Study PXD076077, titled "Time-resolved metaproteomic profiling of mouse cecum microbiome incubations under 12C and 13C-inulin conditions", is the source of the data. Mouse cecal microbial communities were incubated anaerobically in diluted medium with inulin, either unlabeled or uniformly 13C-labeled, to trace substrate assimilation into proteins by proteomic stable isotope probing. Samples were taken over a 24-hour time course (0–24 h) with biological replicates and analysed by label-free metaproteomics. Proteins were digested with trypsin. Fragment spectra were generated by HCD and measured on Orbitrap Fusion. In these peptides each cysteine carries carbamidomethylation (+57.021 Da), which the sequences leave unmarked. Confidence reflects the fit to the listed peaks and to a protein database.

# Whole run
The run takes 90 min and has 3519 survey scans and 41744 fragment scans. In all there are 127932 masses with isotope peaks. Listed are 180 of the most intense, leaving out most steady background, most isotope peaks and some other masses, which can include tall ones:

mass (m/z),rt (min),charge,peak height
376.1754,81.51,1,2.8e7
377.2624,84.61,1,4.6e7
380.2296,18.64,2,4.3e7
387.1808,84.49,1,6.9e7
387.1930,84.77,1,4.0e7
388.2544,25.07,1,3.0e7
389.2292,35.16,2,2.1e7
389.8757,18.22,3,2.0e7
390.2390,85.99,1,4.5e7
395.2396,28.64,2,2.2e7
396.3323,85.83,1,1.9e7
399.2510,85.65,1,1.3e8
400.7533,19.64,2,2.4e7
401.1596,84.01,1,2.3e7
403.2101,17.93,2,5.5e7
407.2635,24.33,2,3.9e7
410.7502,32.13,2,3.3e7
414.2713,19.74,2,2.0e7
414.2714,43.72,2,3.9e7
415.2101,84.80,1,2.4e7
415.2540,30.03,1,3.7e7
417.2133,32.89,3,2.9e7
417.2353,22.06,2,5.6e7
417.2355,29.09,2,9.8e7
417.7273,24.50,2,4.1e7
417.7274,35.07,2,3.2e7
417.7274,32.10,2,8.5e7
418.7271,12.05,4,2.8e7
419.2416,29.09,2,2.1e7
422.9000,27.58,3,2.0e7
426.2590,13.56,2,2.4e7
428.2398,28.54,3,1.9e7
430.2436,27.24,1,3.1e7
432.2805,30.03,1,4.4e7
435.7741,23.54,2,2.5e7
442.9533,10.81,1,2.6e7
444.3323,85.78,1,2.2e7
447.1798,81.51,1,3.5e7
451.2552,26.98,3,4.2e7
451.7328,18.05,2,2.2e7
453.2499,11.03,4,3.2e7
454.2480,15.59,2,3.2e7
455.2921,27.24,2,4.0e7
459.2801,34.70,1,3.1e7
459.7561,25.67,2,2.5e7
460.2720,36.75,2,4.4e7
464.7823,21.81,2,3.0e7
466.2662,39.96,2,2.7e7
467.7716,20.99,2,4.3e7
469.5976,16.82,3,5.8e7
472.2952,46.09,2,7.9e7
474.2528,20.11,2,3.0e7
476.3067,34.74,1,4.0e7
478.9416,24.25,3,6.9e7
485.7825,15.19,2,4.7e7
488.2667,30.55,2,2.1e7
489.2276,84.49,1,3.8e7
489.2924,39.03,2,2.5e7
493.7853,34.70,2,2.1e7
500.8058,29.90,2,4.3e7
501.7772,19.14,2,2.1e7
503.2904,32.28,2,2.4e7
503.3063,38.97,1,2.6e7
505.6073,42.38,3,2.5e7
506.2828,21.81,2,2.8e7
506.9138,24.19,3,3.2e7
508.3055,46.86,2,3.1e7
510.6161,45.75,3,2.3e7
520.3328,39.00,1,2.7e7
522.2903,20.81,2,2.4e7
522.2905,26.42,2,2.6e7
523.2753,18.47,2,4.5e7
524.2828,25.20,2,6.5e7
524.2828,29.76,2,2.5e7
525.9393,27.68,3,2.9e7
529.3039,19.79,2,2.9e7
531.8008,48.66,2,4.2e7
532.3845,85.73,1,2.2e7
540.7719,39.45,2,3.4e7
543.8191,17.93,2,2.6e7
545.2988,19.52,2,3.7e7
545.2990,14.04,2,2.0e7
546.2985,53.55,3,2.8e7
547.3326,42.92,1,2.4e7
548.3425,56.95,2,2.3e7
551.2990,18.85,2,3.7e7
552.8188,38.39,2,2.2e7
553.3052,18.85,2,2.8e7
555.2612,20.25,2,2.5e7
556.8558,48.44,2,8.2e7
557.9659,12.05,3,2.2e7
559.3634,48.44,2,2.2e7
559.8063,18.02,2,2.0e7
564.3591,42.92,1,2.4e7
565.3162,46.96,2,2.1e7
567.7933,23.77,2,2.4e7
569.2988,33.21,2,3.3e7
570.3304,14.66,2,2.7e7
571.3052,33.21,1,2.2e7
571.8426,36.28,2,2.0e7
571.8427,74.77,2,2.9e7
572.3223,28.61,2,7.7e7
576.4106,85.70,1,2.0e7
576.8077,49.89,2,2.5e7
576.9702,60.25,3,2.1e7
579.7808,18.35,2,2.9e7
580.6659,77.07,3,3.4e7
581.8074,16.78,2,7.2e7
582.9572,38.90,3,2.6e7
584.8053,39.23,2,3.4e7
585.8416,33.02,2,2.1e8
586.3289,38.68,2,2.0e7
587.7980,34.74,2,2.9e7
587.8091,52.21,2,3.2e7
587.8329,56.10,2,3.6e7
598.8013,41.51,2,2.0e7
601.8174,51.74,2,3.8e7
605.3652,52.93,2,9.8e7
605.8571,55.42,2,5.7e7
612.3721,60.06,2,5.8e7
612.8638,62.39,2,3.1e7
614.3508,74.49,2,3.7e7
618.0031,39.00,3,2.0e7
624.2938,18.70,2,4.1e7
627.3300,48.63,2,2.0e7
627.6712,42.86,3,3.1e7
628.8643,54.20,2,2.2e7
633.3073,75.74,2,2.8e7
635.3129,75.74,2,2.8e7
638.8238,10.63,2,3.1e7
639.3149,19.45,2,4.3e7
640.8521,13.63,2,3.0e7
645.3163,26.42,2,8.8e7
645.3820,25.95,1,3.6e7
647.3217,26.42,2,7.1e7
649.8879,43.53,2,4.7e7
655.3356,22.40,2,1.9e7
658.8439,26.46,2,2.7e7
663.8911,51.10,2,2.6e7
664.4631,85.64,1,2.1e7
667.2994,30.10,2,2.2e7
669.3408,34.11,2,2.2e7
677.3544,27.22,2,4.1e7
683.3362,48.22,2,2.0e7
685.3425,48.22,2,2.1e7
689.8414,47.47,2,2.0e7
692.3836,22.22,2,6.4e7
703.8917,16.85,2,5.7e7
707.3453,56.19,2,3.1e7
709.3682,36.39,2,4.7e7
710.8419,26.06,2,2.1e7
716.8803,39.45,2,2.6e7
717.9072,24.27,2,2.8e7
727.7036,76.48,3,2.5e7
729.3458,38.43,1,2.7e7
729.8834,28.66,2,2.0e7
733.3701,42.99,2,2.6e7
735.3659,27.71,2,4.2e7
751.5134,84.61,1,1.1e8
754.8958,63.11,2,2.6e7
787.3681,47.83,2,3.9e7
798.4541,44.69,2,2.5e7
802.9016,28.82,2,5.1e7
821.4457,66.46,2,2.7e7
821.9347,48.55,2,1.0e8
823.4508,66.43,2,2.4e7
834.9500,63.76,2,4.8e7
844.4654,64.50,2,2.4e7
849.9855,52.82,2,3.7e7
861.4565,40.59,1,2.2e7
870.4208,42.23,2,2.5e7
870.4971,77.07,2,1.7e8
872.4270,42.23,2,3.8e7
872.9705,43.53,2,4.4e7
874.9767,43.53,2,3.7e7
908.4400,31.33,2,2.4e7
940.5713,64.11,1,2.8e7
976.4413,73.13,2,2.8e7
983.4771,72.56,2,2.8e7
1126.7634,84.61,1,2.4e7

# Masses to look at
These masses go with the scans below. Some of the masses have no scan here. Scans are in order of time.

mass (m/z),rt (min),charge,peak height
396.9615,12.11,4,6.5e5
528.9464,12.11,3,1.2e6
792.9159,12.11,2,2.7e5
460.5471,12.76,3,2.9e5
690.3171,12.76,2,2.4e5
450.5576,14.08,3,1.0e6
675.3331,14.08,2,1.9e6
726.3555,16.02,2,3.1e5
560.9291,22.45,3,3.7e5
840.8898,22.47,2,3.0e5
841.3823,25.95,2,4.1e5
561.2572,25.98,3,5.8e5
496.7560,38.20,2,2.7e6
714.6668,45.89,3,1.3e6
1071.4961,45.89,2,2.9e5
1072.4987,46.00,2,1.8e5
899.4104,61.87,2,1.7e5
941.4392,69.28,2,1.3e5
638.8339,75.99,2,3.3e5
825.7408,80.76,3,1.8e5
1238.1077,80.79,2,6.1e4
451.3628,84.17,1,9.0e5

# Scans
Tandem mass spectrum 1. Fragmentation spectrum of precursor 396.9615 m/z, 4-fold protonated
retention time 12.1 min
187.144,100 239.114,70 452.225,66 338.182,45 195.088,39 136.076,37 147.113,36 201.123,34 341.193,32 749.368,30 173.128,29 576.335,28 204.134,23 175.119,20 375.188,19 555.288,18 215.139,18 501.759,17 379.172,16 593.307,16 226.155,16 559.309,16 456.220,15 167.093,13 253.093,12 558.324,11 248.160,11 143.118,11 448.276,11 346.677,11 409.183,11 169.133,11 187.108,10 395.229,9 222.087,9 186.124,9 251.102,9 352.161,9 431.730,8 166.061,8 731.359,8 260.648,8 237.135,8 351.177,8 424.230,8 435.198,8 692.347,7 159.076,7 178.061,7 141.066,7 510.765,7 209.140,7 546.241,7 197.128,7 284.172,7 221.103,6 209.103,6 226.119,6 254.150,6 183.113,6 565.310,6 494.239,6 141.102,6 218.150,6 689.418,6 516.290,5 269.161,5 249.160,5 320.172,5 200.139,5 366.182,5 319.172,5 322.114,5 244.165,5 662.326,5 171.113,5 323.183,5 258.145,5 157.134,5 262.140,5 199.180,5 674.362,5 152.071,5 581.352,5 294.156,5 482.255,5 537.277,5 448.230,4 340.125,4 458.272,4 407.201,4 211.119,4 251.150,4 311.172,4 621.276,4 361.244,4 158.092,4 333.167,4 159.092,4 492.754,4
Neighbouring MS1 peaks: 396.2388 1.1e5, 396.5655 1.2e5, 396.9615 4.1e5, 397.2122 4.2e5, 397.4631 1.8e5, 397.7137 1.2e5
Fragment ions:
mz,ion
239.114,b2
452.225,b4
338.182,b3
147.113,y1
341.193,y3
749.368,y7
204.134,y2
375.188,y7²⁺
555.288,y5
501.759,y10-H2O²⁺
456.220,y4
346.677,y6²⁺
409.183,internal GHVD
187.108,y2-NH3
186.124,y2-H2O
352.161,internal HVD
431.730,y8²⁺
731.359,y7-H2O
351.177,internal HVN
424.230,a4
435.198,b4-NH3
692.347,y6
510.765,y10²⁺
221.103,b2-H2O
565.310,b5
320.172,b3-H2O
366.182,y7-H2O²⁺
323.183,y3-H2O
294.156,internal GHV
482.255,y9²⁺
537.277,y5-H2O
211.119,a2
Putative peptide: THVNIGTIGHVDHGK
Match confidence: 0.99
Other candidates: none

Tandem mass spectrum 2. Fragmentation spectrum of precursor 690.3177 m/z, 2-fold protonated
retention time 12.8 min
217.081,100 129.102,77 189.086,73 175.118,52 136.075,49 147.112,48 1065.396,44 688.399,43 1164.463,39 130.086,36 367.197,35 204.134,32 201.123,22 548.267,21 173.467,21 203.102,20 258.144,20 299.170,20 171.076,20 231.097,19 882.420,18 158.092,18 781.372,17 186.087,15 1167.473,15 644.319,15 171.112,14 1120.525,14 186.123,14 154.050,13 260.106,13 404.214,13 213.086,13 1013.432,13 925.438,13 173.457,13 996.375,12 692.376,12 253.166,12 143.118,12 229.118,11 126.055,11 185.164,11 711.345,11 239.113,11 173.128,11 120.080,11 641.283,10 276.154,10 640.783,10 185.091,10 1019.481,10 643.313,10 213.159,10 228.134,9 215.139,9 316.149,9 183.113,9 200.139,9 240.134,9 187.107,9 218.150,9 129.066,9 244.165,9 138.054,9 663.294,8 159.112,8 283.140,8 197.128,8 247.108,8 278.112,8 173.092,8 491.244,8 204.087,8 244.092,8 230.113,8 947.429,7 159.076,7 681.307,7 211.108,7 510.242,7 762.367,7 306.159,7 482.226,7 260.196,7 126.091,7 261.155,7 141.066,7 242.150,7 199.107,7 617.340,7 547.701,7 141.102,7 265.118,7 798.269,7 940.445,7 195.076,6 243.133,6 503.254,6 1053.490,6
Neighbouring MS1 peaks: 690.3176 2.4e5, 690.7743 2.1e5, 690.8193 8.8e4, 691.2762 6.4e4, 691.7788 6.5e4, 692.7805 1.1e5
Fragment ions:
mz,ion
129.102,y1-H2O
136.075,immonium Y
147.112,y1
130.086,y1-NH3
367.197,y3
204.134,y2
882.420,y8
781.372,y7
1120.525,y10
186.123,y2-H2O
260.106,b2
1013.432,b9
641.283,y11²⁺ M+1
640.783,y11²⁺
1019.481,y9
187.107,y2-NH3
681.307,precursor-H2O²⁺
510.242,y9²⁺
482.226,y4
Putative peptide: VCTHTADIDYGK
Match confidence: 0.99
Other candidates: none

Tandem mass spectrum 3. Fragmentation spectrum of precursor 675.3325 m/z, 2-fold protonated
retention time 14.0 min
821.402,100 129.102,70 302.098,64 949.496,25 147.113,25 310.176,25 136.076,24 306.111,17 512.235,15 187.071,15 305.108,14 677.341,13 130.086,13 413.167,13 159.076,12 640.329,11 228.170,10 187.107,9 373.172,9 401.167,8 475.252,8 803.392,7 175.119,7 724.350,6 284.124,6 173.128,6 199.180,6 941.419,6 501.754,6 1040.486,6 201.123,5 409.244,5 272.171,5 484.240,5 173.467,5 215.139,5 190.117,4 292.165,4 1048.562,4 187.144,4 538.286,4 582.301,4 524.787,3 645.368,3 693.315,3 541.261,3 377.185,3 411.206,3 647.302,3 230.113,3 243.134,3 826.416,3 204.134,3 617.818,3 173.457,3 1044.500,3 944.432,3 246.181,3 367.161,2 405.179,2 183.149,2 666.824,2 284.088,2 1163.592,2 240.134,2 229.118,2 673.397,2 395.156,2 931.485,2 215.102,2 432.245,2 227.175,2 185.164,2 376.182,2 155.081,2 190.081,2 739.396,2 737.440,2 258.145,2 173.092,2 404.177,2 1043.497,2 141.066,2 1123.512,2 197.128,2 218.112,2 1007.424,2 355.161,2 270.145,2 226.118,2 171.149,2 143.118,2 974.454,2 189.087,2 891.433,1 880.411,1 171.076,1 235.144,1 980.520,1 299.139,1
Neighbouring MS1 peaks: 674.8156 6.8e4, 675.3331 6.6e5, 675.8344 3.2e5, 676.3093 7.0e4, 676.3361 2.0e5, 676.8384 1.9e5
Fragment ions:
mz,ion
821.402,y7
129.102,y1-H2O
302.098,b3
949.496,y8
147.113,y1
310.176,y2
136.076,immonium Y
512.235,b5-NH3
187.071,b2
130.086,y1-NH3
413.167,internal PGEE
159.076,a2
228.170,internal VK
187.107,internal DV-CO
373.172,a4
401.167,b4
475.252,y8²⁺
803.392,y7-H2O
724.350,y6
284.124,internal PGE
941.419,b9
1040.486,b10
201.123,internal EV-CO
409.244,y3
292.165,y2-H2O
1048.562,y9
538.286,y4
582.301,y10²⁺
524.787,y9²⁺
411.206,y7²⁺
617.818,y11²⁺
666.824,precursor-NH3²⁺
284.088,b3-H2O
1163.592,y10
229.118,internal EV
931.485,y8-H2O
215.102,internal DV
155.081,internal PG
Putative peptide: DADVKPGEEVYK
Match confidence: 0.99
Other candidates: none

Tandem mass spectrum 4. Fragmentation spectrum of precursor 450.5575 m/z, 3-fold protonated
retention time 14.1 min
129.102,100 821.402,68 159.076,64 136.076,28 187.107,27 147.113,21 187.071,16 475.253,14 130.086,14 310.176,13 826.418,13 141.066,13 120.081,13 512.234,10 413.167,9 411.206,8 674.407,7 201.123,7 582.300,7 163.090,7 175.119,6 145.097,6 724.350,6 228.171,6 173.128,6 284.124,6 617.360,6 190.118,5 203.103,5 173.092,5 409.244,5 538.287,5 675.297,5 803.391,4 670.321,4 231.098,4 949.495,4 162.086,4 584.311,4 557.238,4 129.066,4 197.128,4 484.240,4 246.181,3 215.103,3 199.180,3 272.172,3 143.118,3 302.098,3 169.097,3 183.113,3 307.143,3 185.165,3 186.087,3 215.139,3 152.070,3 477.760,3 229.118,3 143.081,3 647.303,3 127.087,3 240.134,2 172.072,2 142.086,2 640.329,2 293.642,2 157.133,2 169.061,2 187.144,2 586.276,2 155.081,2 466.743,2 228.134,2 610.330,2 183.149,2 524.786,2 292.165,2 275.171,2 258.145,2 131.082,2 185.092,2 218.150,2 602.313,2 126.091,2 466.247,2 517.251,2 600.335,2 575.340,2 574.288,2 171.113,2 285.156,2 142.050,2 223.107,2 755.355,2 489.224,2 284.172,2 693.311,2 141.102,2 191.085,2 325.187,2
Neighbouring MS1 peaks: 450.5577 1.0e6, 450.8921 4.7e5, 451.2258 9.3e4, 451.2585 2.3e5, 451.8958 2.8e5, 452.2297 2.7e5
The same neutral mass as scan 3, at another charge and at about the same time. Shared peaks include that scan's y4, y6, y7, y7²⁺, y8, y8²⁺, y9²⁺ and y10²⁺.
Fragment ions:
mz,ion
129.102,y1-H2O
821.402,y7
159.076,a2
136.076,immonium Y
187.107,internal DV-CO
147.113,y1
187.071,b2
475.253,y8²⁺
130.086,y1-NH3
310.176,y2
512.234,b5-NH3
413.167,internal PGEE
411.206,y7²⁺
201.123,internal EV-CO
582.300,y10²⁺
724.350,y6
228.171,internal VK
284.124,internal PGE
409.244,y3
538.287,y4
675.297,internal PGEEVY
803.391,y7-H2O
949.495,y8
215.103,internal DV
302.098,b3
229.118,internal EV
127.087,internal PG-CO
169.061,b2-H2O
155.081,internal PG
466.743,y8-NH3²⁺
524.786,y9²⁺
292.165,y2-H2O
466.247,y8-H2O²⁺
Putative peptide: DADVKPGEEVYK
Match confidence: 0.99
Other candidates: none

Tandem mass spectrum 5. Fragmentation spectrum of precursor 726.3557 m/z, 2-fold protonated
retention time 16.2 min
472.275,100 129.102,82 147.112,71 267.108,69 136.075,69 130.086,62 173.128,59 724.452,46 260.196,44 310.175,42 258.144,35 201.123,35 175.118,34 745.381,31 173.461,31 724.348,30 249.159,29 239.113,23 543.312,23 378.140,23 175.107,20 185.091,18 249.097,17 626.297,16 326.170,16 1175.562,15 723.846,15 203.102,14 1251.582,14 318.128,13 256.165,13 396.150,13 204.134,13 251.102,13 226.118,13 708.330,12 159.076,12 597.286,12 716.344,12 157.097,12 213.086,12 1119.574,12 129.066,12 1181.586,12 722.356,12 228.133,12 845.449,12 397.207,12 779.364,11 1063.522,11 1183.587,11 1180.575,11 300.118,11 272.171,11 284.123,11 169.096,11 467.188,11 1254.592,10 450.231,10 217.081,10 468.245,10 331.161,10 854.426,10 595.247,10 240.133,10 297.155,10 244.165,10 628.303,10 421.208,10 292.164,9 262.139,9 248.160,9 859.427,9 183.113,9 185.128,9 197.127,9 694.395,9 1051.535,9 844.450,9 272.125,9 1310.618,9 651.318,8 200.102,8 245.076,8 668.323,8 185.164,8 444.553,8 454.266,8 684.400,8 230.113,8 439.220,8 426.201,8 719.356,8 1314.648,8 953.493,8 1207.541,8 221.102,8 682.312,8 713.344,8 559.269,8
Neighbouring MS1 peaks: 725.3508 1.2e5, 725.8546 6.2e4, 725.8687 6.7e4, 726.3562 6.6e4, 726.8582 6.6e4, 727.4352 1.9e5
Fragment ions:
mz,ion
129.102,y1-H2O
147.112,y1
130.086,y1-NH3
173.128,a2
260.196,y2
258.144,b3
201.123,b2
626.297,y11²⁺
1251.582,y11
318.128,internal ETS
1063.522,y9
300.118,internal ETS-H2O
240.133,b3-H2O
183.113,b2-H2O
Putative peptide: SLGMDQKDETSIK
Match confidence: 0.90
Other candidates: none

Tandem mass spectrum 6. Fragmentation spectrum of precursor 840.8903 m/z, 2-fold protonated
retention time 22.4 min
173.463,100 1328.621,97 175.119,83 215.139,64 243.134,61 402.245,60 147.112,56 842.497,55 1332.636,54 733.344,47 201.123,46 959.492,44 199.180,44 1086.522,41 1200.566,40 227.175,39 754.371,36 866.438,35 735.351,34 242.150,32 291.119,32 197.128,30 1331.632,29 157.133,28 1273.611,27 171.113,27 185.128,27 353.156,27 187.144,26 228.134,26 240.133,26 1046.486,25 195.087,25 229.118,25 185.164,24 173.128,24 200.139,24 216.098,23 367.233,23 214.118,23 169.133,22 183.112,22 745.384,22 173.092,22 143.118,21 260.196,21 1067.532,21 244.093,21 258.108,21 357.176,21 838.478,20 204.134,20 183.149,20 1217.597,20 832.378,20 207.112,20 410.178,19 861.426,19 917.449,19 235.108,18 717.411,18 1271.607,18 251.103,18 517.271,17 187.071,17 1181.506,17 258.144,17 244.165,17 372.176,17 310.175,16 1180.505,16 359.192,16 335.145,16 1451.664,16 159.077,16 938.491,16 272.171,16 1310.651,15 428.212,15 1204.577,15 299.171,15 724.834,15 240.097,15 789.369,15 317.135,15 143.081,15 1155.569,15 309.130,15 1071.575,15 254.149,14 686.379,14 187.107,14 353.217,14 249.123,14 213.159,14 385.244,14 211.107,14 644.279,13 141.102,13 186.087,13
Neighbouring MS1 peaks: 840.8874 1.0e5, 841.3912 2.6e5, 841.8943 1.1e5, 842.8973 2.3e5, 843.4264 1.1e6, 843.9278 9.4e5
Fragment ions:
mz,ion
1328.621,y12
175.119,y1
402.245,y3
733.344,y13²⁺
1086.522,y9
1200.566,y10
866.438,y7
353.156,b3
216.098,b2
832.378,precursor-NH3²⁺
410.178,b4
1271.607,y11
517.271,y4
335.145,b3-H2O
724.834,y13-NH3²⁺
Putative peptide: NTHGANGYSYVDLNR
Match confidence: 0.99
Other candidates: none

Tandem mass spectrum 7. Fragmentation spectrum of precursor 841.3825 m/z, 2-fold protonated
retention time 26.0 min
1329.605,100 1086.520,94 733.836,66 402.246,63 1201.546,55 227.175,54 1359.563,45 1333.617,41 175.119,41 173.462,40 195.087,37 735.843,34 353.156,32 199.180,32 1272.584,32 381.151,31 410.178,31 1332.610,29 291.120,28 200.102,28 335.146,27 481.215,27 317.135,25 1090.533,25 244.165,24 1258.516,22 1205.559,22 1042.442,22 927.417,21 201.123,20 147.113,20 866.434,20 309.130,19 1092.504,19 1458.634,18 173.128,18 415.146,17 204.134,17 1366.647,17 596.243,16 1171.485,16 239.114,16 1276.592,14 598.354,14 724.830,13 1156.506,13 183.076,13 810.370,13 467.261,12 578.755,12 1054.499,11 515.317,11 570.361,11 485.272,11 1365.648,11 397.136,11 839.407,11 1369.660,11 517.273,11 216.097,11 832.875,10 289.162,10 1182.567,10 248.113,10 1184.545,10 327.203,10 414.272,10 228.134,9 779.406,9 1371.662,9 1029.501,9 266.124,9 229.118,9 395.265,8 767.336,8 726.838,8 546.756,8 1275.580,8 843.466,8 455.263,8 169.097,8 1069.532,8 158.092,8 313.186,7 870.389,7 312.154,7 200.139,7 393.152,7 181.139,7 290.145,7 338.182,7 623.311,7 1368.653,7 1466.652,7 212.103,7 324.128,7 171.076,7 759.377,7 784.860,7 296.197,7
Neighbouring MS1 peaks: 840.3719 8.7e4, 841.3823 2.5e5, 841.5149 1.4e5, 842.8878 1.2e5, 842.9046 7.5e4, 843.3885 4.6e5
Compared with scan 6, the neutral mass is about 0.98 Da heavier. Shared peaks include scan 6's b2, b3, b4, y1, y3, y4, y7 and y9. Shifted by that mass, divided by the ion's charge: scan 6's y10 to 1201.546, y11 to 1272.584, y12 to 1329.605, y13²⁺ to 733.836.
Fragment ions:
mz,ion
1329.605,y12
1086.520,y9
733.836,y13²⁺
402.246,y3
1201.546,y10
175.119,y1
353.156,b3
1272.584,y11
381.151,internal HGAN[Deamidated]
410.178,b4
335.146,b3-H2O
481.215,b5
866.434,y7
596.243,b6
724.830,y13-H2O²⁺
517.273,y4
216.097,b2
832.875,precursor-NH3²⁺
289.162,y2
779.406,y6
1029.501,y8
266.124,internal HGA
158.092,y1-NH3
393.152,b4-NH3
1466.652,y13
Putative peptide: NTHGAN[Deamidated]GYSYVDLNR
Match confidence: 0.99
Other candidates: none

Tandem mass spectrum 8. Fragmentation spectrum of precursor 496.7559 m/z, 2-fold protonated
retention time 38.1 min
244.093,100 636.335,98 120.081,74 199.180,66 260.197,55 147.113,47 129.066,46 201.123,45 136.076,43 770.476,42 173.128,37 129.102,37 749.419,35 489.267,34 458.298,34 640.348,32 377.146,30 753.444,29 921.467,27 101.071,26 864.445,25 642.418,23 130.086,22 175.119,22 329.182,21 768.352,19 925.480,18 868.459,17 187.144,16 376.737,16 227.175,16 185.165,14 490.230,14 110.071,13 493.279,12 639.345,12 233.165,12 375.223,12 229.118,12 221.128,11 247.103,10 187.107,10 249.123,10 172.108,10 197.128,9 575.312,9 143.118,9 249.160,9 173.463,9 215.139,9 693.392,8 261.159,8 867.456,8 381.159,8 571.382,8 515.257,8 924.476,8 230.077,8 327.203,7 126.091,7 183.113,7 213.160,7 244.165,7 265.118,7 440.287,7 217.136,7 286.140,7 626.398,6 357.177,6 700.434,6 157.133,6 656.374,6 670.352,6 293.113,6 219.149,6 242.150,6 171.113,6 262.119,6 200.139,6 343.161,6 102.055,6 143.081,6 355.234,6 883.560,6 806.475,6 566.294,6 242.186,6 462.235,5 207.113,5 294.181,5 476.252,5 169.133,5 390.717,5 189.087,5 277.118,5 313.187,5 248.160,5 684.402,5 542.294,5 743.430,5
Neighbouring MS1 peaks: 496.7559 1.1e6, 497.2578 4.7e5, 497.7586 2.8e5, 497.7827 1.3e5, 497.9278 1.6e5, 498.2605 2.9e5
Fragment ions:
mz,ion
244.093,b3
636.335,y5
120.081,immonium F
260.197,y2
147.113,y1
129.066,b2
129.102,y1-H2O
749.419,y6
489.267,y4
377.146,internal FND
921.467,y8
101.071,a2
864.445,y7
130.086,y1-NH3
329.182,a4
490.230,internal DLFN
375.223,y3
286.140,internal GDL
357.177,b4
343.161,internal NDI
242.186,y2-H2O
Putative peptide: AGDLFNDIK
Match confidence: 0.99
Other candidates: none

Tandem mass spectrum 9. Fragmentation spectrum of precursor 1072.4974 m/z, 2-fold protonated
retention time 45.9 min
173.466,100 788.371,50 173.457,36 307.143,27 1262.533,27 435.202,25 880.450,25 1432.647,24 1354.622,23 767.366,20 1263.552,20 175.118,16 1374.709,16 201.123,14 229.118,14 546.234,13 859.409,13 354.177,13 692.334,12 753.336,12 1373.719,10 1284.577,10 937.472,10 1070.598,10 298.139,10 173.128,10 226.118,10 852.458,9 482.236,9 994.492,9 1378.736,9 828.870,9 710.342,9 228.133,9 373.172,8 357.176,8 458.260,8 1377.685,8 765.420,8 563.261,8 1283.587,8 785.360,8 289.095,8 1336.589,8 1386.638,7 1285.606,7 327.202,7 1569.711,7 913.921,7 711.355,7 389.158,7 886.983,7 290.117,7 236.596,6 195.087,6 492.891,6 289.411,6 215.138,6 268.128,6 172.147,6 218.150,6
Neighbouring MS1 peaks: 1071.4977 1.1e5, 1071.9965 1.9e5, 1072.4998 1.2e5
Fragment ions:
mz,ion
788.371,y7
307.143,y2
1262.533,y11
435.202,y4
880.450,b9
1432.647,y13
1354.622,b13
767.366,b8
201.123,a2
229.118,b2
546.234,y5-NH3
859.409,y8
354.177,internal PQQ
692.334,b7-H2O
937.472,b10
298.139,b3-H2O
226.118,internal PQ
852.458,a9
482.236,internal PQQGA
828.870,y15²⁺
710.342,b7
228.133,internal GIG
373.172,b4
563.261,y5
1283.587,b12
785.360,y14²⁺
289.095,internal GAC
1569.711,y14
913.921,y17²⁺
290.117,y2-NH3
195.087,internal HG
Putative peptide: DISGLSHGIGWCAPQQGACK at M+2
Match confidence: 0.99
Other candidates: none

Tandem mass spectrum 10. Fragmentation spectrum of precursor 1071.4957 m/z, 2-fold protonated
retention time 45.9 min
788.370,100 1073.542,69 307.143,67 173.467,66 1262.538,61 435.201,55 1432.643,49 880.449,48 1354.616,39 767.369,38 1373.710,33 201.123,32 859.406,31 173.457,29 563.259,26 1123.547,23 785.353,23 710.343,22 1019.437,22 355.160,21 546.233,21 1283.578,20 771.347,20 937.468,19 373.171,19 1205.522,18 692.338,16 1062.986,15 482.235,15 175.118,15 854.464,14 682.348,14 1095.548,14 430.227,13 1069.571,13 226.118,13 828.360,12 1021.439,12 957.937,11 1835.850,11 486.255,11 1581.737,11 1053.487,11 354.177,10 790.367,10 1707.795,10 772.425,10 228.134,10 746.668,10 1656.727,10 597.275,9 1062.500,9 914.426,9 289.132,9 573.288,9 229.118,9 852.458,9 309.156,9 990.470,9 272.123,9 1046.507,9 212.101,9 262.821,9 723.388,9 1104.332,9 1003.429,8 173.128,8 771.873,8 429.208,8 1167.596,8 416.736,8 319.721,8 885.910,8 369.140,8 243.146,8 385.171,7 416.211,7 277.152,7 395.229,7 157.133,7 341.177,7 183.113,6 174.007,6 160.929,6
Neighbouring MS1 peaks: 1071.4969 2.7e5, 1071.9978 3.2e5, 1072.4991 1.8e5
Fragment ions:
mz,ion
788.370,y7
307.143,y2
1262.538,y11
435.201,y4
1432.643,y13
880.449,b9
1354.616,b13
767.369,b8
201.123,a2
859.406,y8
563.259,y5
1123.547,b11
785.353,y14²⁺
710.343,b7
1019.437,y9
355.160,b4-H2O
546.233,y5-NH3
1283.578,b12
771.347,y7-NH3
937.468,b10
373.171,b4
1205.522,y10
692.338,b7-H2O
1062.986,precursor-NH3²⁺
482.235,internal PQQGA
682.348,a7
1095.548,a11
226.118,internal PQ
1835.850,b18
486.255,b5
354.177,internal PQQ
790.367,b15²⁺
1707.795,b16
228.134,internal GIG
1656.727,y15
289.132,y2-H2O
573.288,b6
229.118,b2
852.458,a9
Putative peptide: DISGLSHGIGWCAPQQGACK
Match confidence: 0.99
Other candidates: none

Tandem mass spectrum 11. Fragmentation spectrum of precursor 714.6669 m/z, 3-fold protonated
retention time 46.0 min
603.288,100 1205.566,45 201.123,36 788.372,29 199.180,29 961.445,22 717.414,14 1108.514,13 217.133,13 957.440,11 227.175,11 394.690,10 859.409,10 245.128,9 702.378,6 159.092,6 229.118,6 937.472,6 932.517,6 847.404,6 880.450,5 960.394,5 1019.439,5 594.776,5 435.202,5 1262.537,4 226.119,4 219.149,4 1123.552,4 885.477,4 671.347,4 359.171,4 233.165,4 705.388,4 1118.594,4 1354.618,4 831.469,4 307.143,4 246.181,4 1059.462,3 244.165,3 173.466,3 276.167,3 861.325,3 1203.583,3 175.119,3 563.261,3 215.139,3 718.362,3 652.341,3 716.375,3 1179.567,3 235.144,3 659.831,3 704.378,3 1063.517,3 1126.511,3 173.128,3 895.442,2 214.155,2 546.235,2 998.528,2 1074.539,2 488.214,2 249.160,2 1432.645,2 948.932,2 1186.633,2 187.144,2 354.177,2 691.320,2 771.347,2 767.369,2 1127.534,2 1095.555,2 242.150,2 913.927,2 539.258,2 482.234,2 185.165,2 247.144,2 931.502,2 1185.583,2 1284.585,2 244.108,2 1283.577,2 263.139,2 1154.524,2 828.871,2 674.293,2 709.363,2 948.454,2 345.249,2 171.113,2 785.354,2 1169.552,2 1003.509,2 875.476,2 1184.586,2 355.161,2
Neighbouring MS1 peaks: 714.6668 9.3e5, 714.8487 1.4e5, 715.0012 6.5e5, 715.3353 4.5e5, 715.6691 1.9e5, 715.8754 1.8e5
The same neutral mass as scan 10, in a different charge state and at about the same time. The peaks in common include scan 10's y4, y5, y7, y8, y9, y11, y13 and y14²⁺.
Fragment ions:
mz,ion
201.123,a2
788.372,y7
957.440,y18²⁺
394.690,y7²⁺
859.409,y8
159.092,immonium W
229.118,b2
937.472,b10
880.450,b9
1019.439,y9
435.202,y4
1262.537,y11
1123.552,b11
1354.618,b13
307.143,y2
563.261,y5
546.235,y5-NH3
1432.645,y13
948.932,y18-NH3²⁺
354.177,internal PQQ
691.320,y6
771.347,y7-NH3
767.369,b8
1095.555,a11
913.927,y17²⁺
482.234,internal PQQGA
1284.585,b12 M+1
1283.577,b12
828.871,y15²⁺
674.293,y6-NH3
785.354,y14²⁺
355.161,b4-H2O
Putative peptide: DISGLSHGIGWCAPQQGACK
Match confidence: 0.99
Other candidates: none

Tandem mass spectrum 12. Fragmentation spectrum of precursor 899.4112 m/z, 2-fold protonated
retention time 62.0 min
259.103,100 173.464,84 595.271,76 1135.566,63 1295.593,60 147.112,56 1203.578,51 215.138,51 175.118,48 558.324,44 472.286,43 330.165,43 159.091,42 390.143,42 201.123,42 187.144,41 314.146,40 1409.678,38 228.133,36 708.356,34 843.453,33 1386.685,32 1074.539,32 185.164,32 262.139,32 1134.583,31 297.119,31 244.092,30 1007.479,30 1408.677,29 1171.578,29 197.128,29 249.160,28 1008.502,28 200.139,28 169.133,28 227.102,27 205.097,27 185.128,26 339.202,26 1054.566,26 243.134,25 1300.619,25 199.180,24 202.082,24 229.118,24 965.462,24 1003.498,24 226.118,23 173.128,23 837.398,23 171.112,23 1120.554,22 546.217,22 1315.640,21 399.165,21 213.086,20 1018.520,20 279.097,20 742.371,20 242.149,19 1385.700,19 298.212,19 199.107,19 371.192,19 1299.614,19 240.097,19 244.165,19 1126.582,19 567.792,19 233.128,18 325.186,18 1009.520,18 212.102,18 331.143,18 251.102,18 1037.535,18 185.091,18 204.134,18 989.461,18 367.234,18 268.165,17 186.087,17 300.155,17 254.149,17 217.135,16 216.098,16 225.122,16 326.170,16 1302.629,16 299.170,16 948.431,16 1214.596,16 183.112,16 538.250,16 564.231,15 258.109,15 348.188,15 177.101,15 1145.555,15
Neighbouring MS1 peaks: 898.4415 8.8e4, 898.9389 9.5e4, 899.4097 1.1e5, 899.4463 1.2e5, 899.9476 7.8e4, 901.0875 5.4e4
Fragment ions:
mz,ion
259.103,b3
595.271,y5
1135.566,y10
1295.593,y11
147.112,y1
390.143,b4
1409.678,y12 M+1
708.356,y6
262.139,y2
1408.677,y12
202.082,b2
965.462,y8
837.398,y7
371.192,internal LQE
331.143,internal ICG
300.155,internal EIG
299.170,internal GLQ
948.431,y8-NH3
538.250,y4
Putative peptide: SNGMICGLQEIGFEDK
Match confidence: 0.99
Other candidates: none

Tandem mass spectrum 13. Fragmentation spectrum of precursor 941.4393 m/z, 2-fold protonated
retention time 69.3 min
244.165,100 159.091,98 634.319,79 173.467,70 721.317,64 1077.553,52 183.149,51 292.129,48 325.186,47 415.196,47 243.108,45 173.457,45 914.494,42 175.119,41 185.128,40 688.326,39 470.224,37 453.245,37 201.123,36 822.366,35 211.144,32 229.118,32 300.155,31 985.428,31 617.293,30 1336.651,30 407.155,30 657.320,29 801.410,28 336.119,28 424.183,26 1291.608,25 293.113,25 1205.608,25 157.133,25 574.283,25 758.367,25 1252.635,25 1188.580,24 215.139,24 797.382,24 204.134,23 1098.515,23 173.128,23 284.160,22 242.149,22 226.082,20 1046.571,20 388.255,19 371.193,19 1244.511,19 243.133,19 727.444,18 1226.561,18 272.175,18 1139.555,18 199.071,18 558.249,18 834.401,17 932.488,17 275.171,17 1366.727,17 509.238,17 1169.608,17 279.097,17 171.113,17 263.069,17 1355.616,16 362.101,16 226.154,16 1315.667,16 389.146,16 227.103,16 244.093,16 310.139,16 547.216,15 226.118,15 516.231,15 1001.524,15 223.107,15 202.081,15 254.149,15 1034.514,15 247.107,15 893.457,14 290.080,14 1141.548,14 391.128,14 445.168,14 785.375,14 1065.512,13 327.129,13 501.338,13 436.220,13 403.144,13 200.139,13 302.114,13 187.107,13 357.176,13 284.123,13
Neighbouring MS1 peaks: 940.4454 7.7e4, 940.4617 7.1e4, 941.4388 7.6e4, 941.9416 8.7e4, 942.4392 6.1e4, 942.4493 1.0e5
Fragment ions:
mz,ion
244.165,y2
1077.553,y9
914.494,y8
185.128,b2
688.326,y6
470.224,y4-NH3
300.155,b3
1336.651,y11
801.410,y7
1205.608,y10
157.133,a2
574.283,y5
1188.580,y10-NH3
226.154,y2-H2O
Putative peptide: LADDMMQYLINSQDPK
Match confidence: 0.99
Other candidates: none

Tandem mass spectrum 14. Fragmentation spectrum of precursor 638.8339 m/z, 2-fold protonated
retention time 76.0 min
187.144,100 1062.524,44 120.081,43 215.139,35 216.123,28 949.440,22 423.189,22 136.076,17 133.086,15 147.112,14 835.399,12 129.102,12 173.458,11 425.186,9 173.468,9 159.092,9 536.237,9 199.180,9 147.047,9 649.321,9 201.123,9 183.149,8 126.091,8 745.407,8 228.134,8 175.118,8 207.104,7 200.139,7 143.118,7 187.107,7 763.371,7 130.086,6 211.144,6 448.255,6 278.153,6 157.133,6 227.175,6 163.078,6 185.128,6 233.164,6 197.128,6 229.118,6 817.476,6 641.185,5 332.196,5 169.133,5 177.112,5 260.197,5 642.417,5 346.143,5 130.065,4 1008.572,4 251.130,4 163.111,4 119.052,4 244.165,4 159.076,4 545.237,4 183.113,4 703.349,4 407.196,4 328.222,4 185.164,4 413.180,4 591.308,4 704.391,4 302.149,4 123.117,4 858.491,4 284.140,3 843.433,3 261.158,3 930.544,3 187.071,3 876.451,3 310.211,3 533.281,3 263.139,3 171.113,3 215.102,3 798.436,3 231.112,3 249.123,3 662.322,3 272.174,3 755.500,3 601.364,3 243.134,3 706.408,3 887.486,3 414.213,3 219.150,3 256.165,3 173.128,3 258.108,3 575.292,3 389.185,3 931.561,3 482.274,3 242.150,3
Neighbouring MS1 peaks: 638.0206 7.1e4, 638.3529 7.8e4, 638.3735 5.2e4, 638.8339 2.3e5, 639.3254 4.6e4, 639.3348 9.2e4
Fragment ions:
mz,ion
187.144,a2
1062.524,y8
215.139,b2
949.440,y7
147.112,y1
835.399,y6
129.102,y1-H2O
159.092,immonium W
536.237,y4
649.321,y5
130.086,y1-NH3
278.153,y2
197.128,b2-H2O
407.196,y3
328.222,b3
310.211,b3-H2O
414.213,internal LNW
389.185,y3-H2O
Putative peptide: TILNWLEEMK
Match confidence: 0.99
Other candidates: none

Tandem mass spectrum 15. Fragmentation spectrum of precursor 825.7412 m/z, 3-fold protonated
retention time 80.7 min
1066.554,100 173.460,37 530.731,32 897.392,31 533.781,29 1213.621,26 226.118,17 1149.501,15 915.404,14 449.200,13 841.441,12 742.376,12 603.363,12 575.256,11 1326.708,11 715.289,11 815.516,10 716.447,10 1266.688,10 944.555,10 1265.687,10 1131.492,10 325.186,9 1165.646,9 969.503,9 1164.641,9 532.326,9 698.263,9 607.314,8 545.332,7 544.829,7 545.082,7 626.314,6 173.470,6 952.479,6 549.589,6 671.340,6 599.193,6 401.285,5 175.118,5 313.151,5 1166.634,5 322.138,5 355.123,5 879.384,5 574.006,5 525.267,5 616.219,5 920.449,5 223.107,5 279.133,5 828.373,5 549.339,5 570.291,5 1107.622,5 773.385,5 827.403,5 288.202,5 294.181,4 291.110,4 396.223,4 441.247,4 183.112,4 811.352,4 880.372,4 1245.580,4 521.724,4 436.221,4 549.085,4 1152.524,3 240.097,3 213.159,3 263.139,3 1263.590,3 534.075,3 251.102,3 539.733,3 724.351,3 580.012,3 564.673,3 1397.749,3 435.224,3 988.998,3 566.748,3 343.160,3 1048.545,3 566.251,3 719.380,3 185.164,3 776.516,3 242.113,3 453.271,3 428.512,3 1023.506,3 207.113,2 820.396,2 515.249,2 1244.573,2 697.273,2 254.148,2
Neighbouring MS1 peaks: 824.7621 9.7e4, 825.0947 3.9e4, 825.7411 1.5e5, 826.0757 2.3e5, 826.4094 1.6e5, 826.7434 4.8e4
Fragment ions:
mz,ion
1066.554,y9
897.392,b8-H2O
533.781,y9²⁺
1213.621,y10
226.118,internal PQ
1149.501,b10
915.404,b8
449.200,internal ATEF
841.441,y7
742.376,y6
1326.708,y11
715.289,b6
1131.492,b10-H2O
325.186,internal PQV
969.503,y8
698.263,b6-NH3
607.314,y10²⁺
626.314,internal PQVATE
952.479,y8-NH3
671.340,y5
599.193,b5-NH3
322.138,internal SYA
355.123,b3-NH3
525.267,y9-NH3²⁺
616.219,b5
223.107,internal SY-CO
828.373,b7
570.291,y4
294.181,y2
396.223,internal PQVA
441.247,y3
811.352,b7-NH3
240.097,b2-NH3
213.159,internal VL
251.102,internal SY
1397.749,y12
435.224,internal LSYA
1048.545,y9-H2O
185.164,internal VL-CO
1244.573,b11-H2O
697.273,b6-H2O
Putative peptide: QQDEDVLSYALFPQVATEFFK
Match confidence: 0.99
Other candidates: none

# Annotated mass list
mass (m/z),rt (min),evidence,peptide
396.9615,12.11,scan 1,THVNIGTIGHVDHGK
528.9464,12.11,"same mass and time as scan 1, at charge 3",THVNIGTIGHVDHGK
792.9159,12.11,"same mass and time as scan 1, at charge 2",THVNIGTIGHVDHGK
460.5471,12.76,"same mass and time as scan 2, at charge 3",VCTHTADIDYGK
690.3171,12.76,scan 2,VCTHTADIDYGK
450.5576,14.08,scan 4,DADVKPGEEVYK
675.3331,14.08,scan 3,DADVKPGEEVYK
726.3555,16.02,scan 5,SLGMDQKDETSIK
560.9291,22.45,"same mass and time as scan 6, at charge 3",NTHGANGYSYVDLNR
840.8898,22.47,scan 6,NTHGANGYSYVDLNR
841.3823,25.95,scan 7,NTHGAN[Deamidated]GYSYVDLNR
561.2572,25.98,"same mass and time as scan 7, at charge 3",NTHGAN[Deamidated]GYSYVDLNR
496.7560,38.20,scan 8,AGDLFNDIK
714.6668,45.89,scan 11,DISGLSHGIGWCAPQQGACK
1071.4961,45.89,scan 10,DISGLSHGIGWCAPQQGACK
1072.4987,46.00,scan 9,DISGLSHGIGWCAPQQGACK at M+2
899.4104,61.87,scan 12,SNGMICGLQEIGFEDK
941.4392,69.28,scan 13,LADDMMQYLINSQDPK
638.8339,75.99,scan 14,TILNWLEEMK
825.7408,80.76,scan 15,QQDEDVLSYALFPQVATEFFK
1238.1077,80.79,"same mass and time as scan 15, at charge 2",QQDEDVLSYALFPQVATEFFK
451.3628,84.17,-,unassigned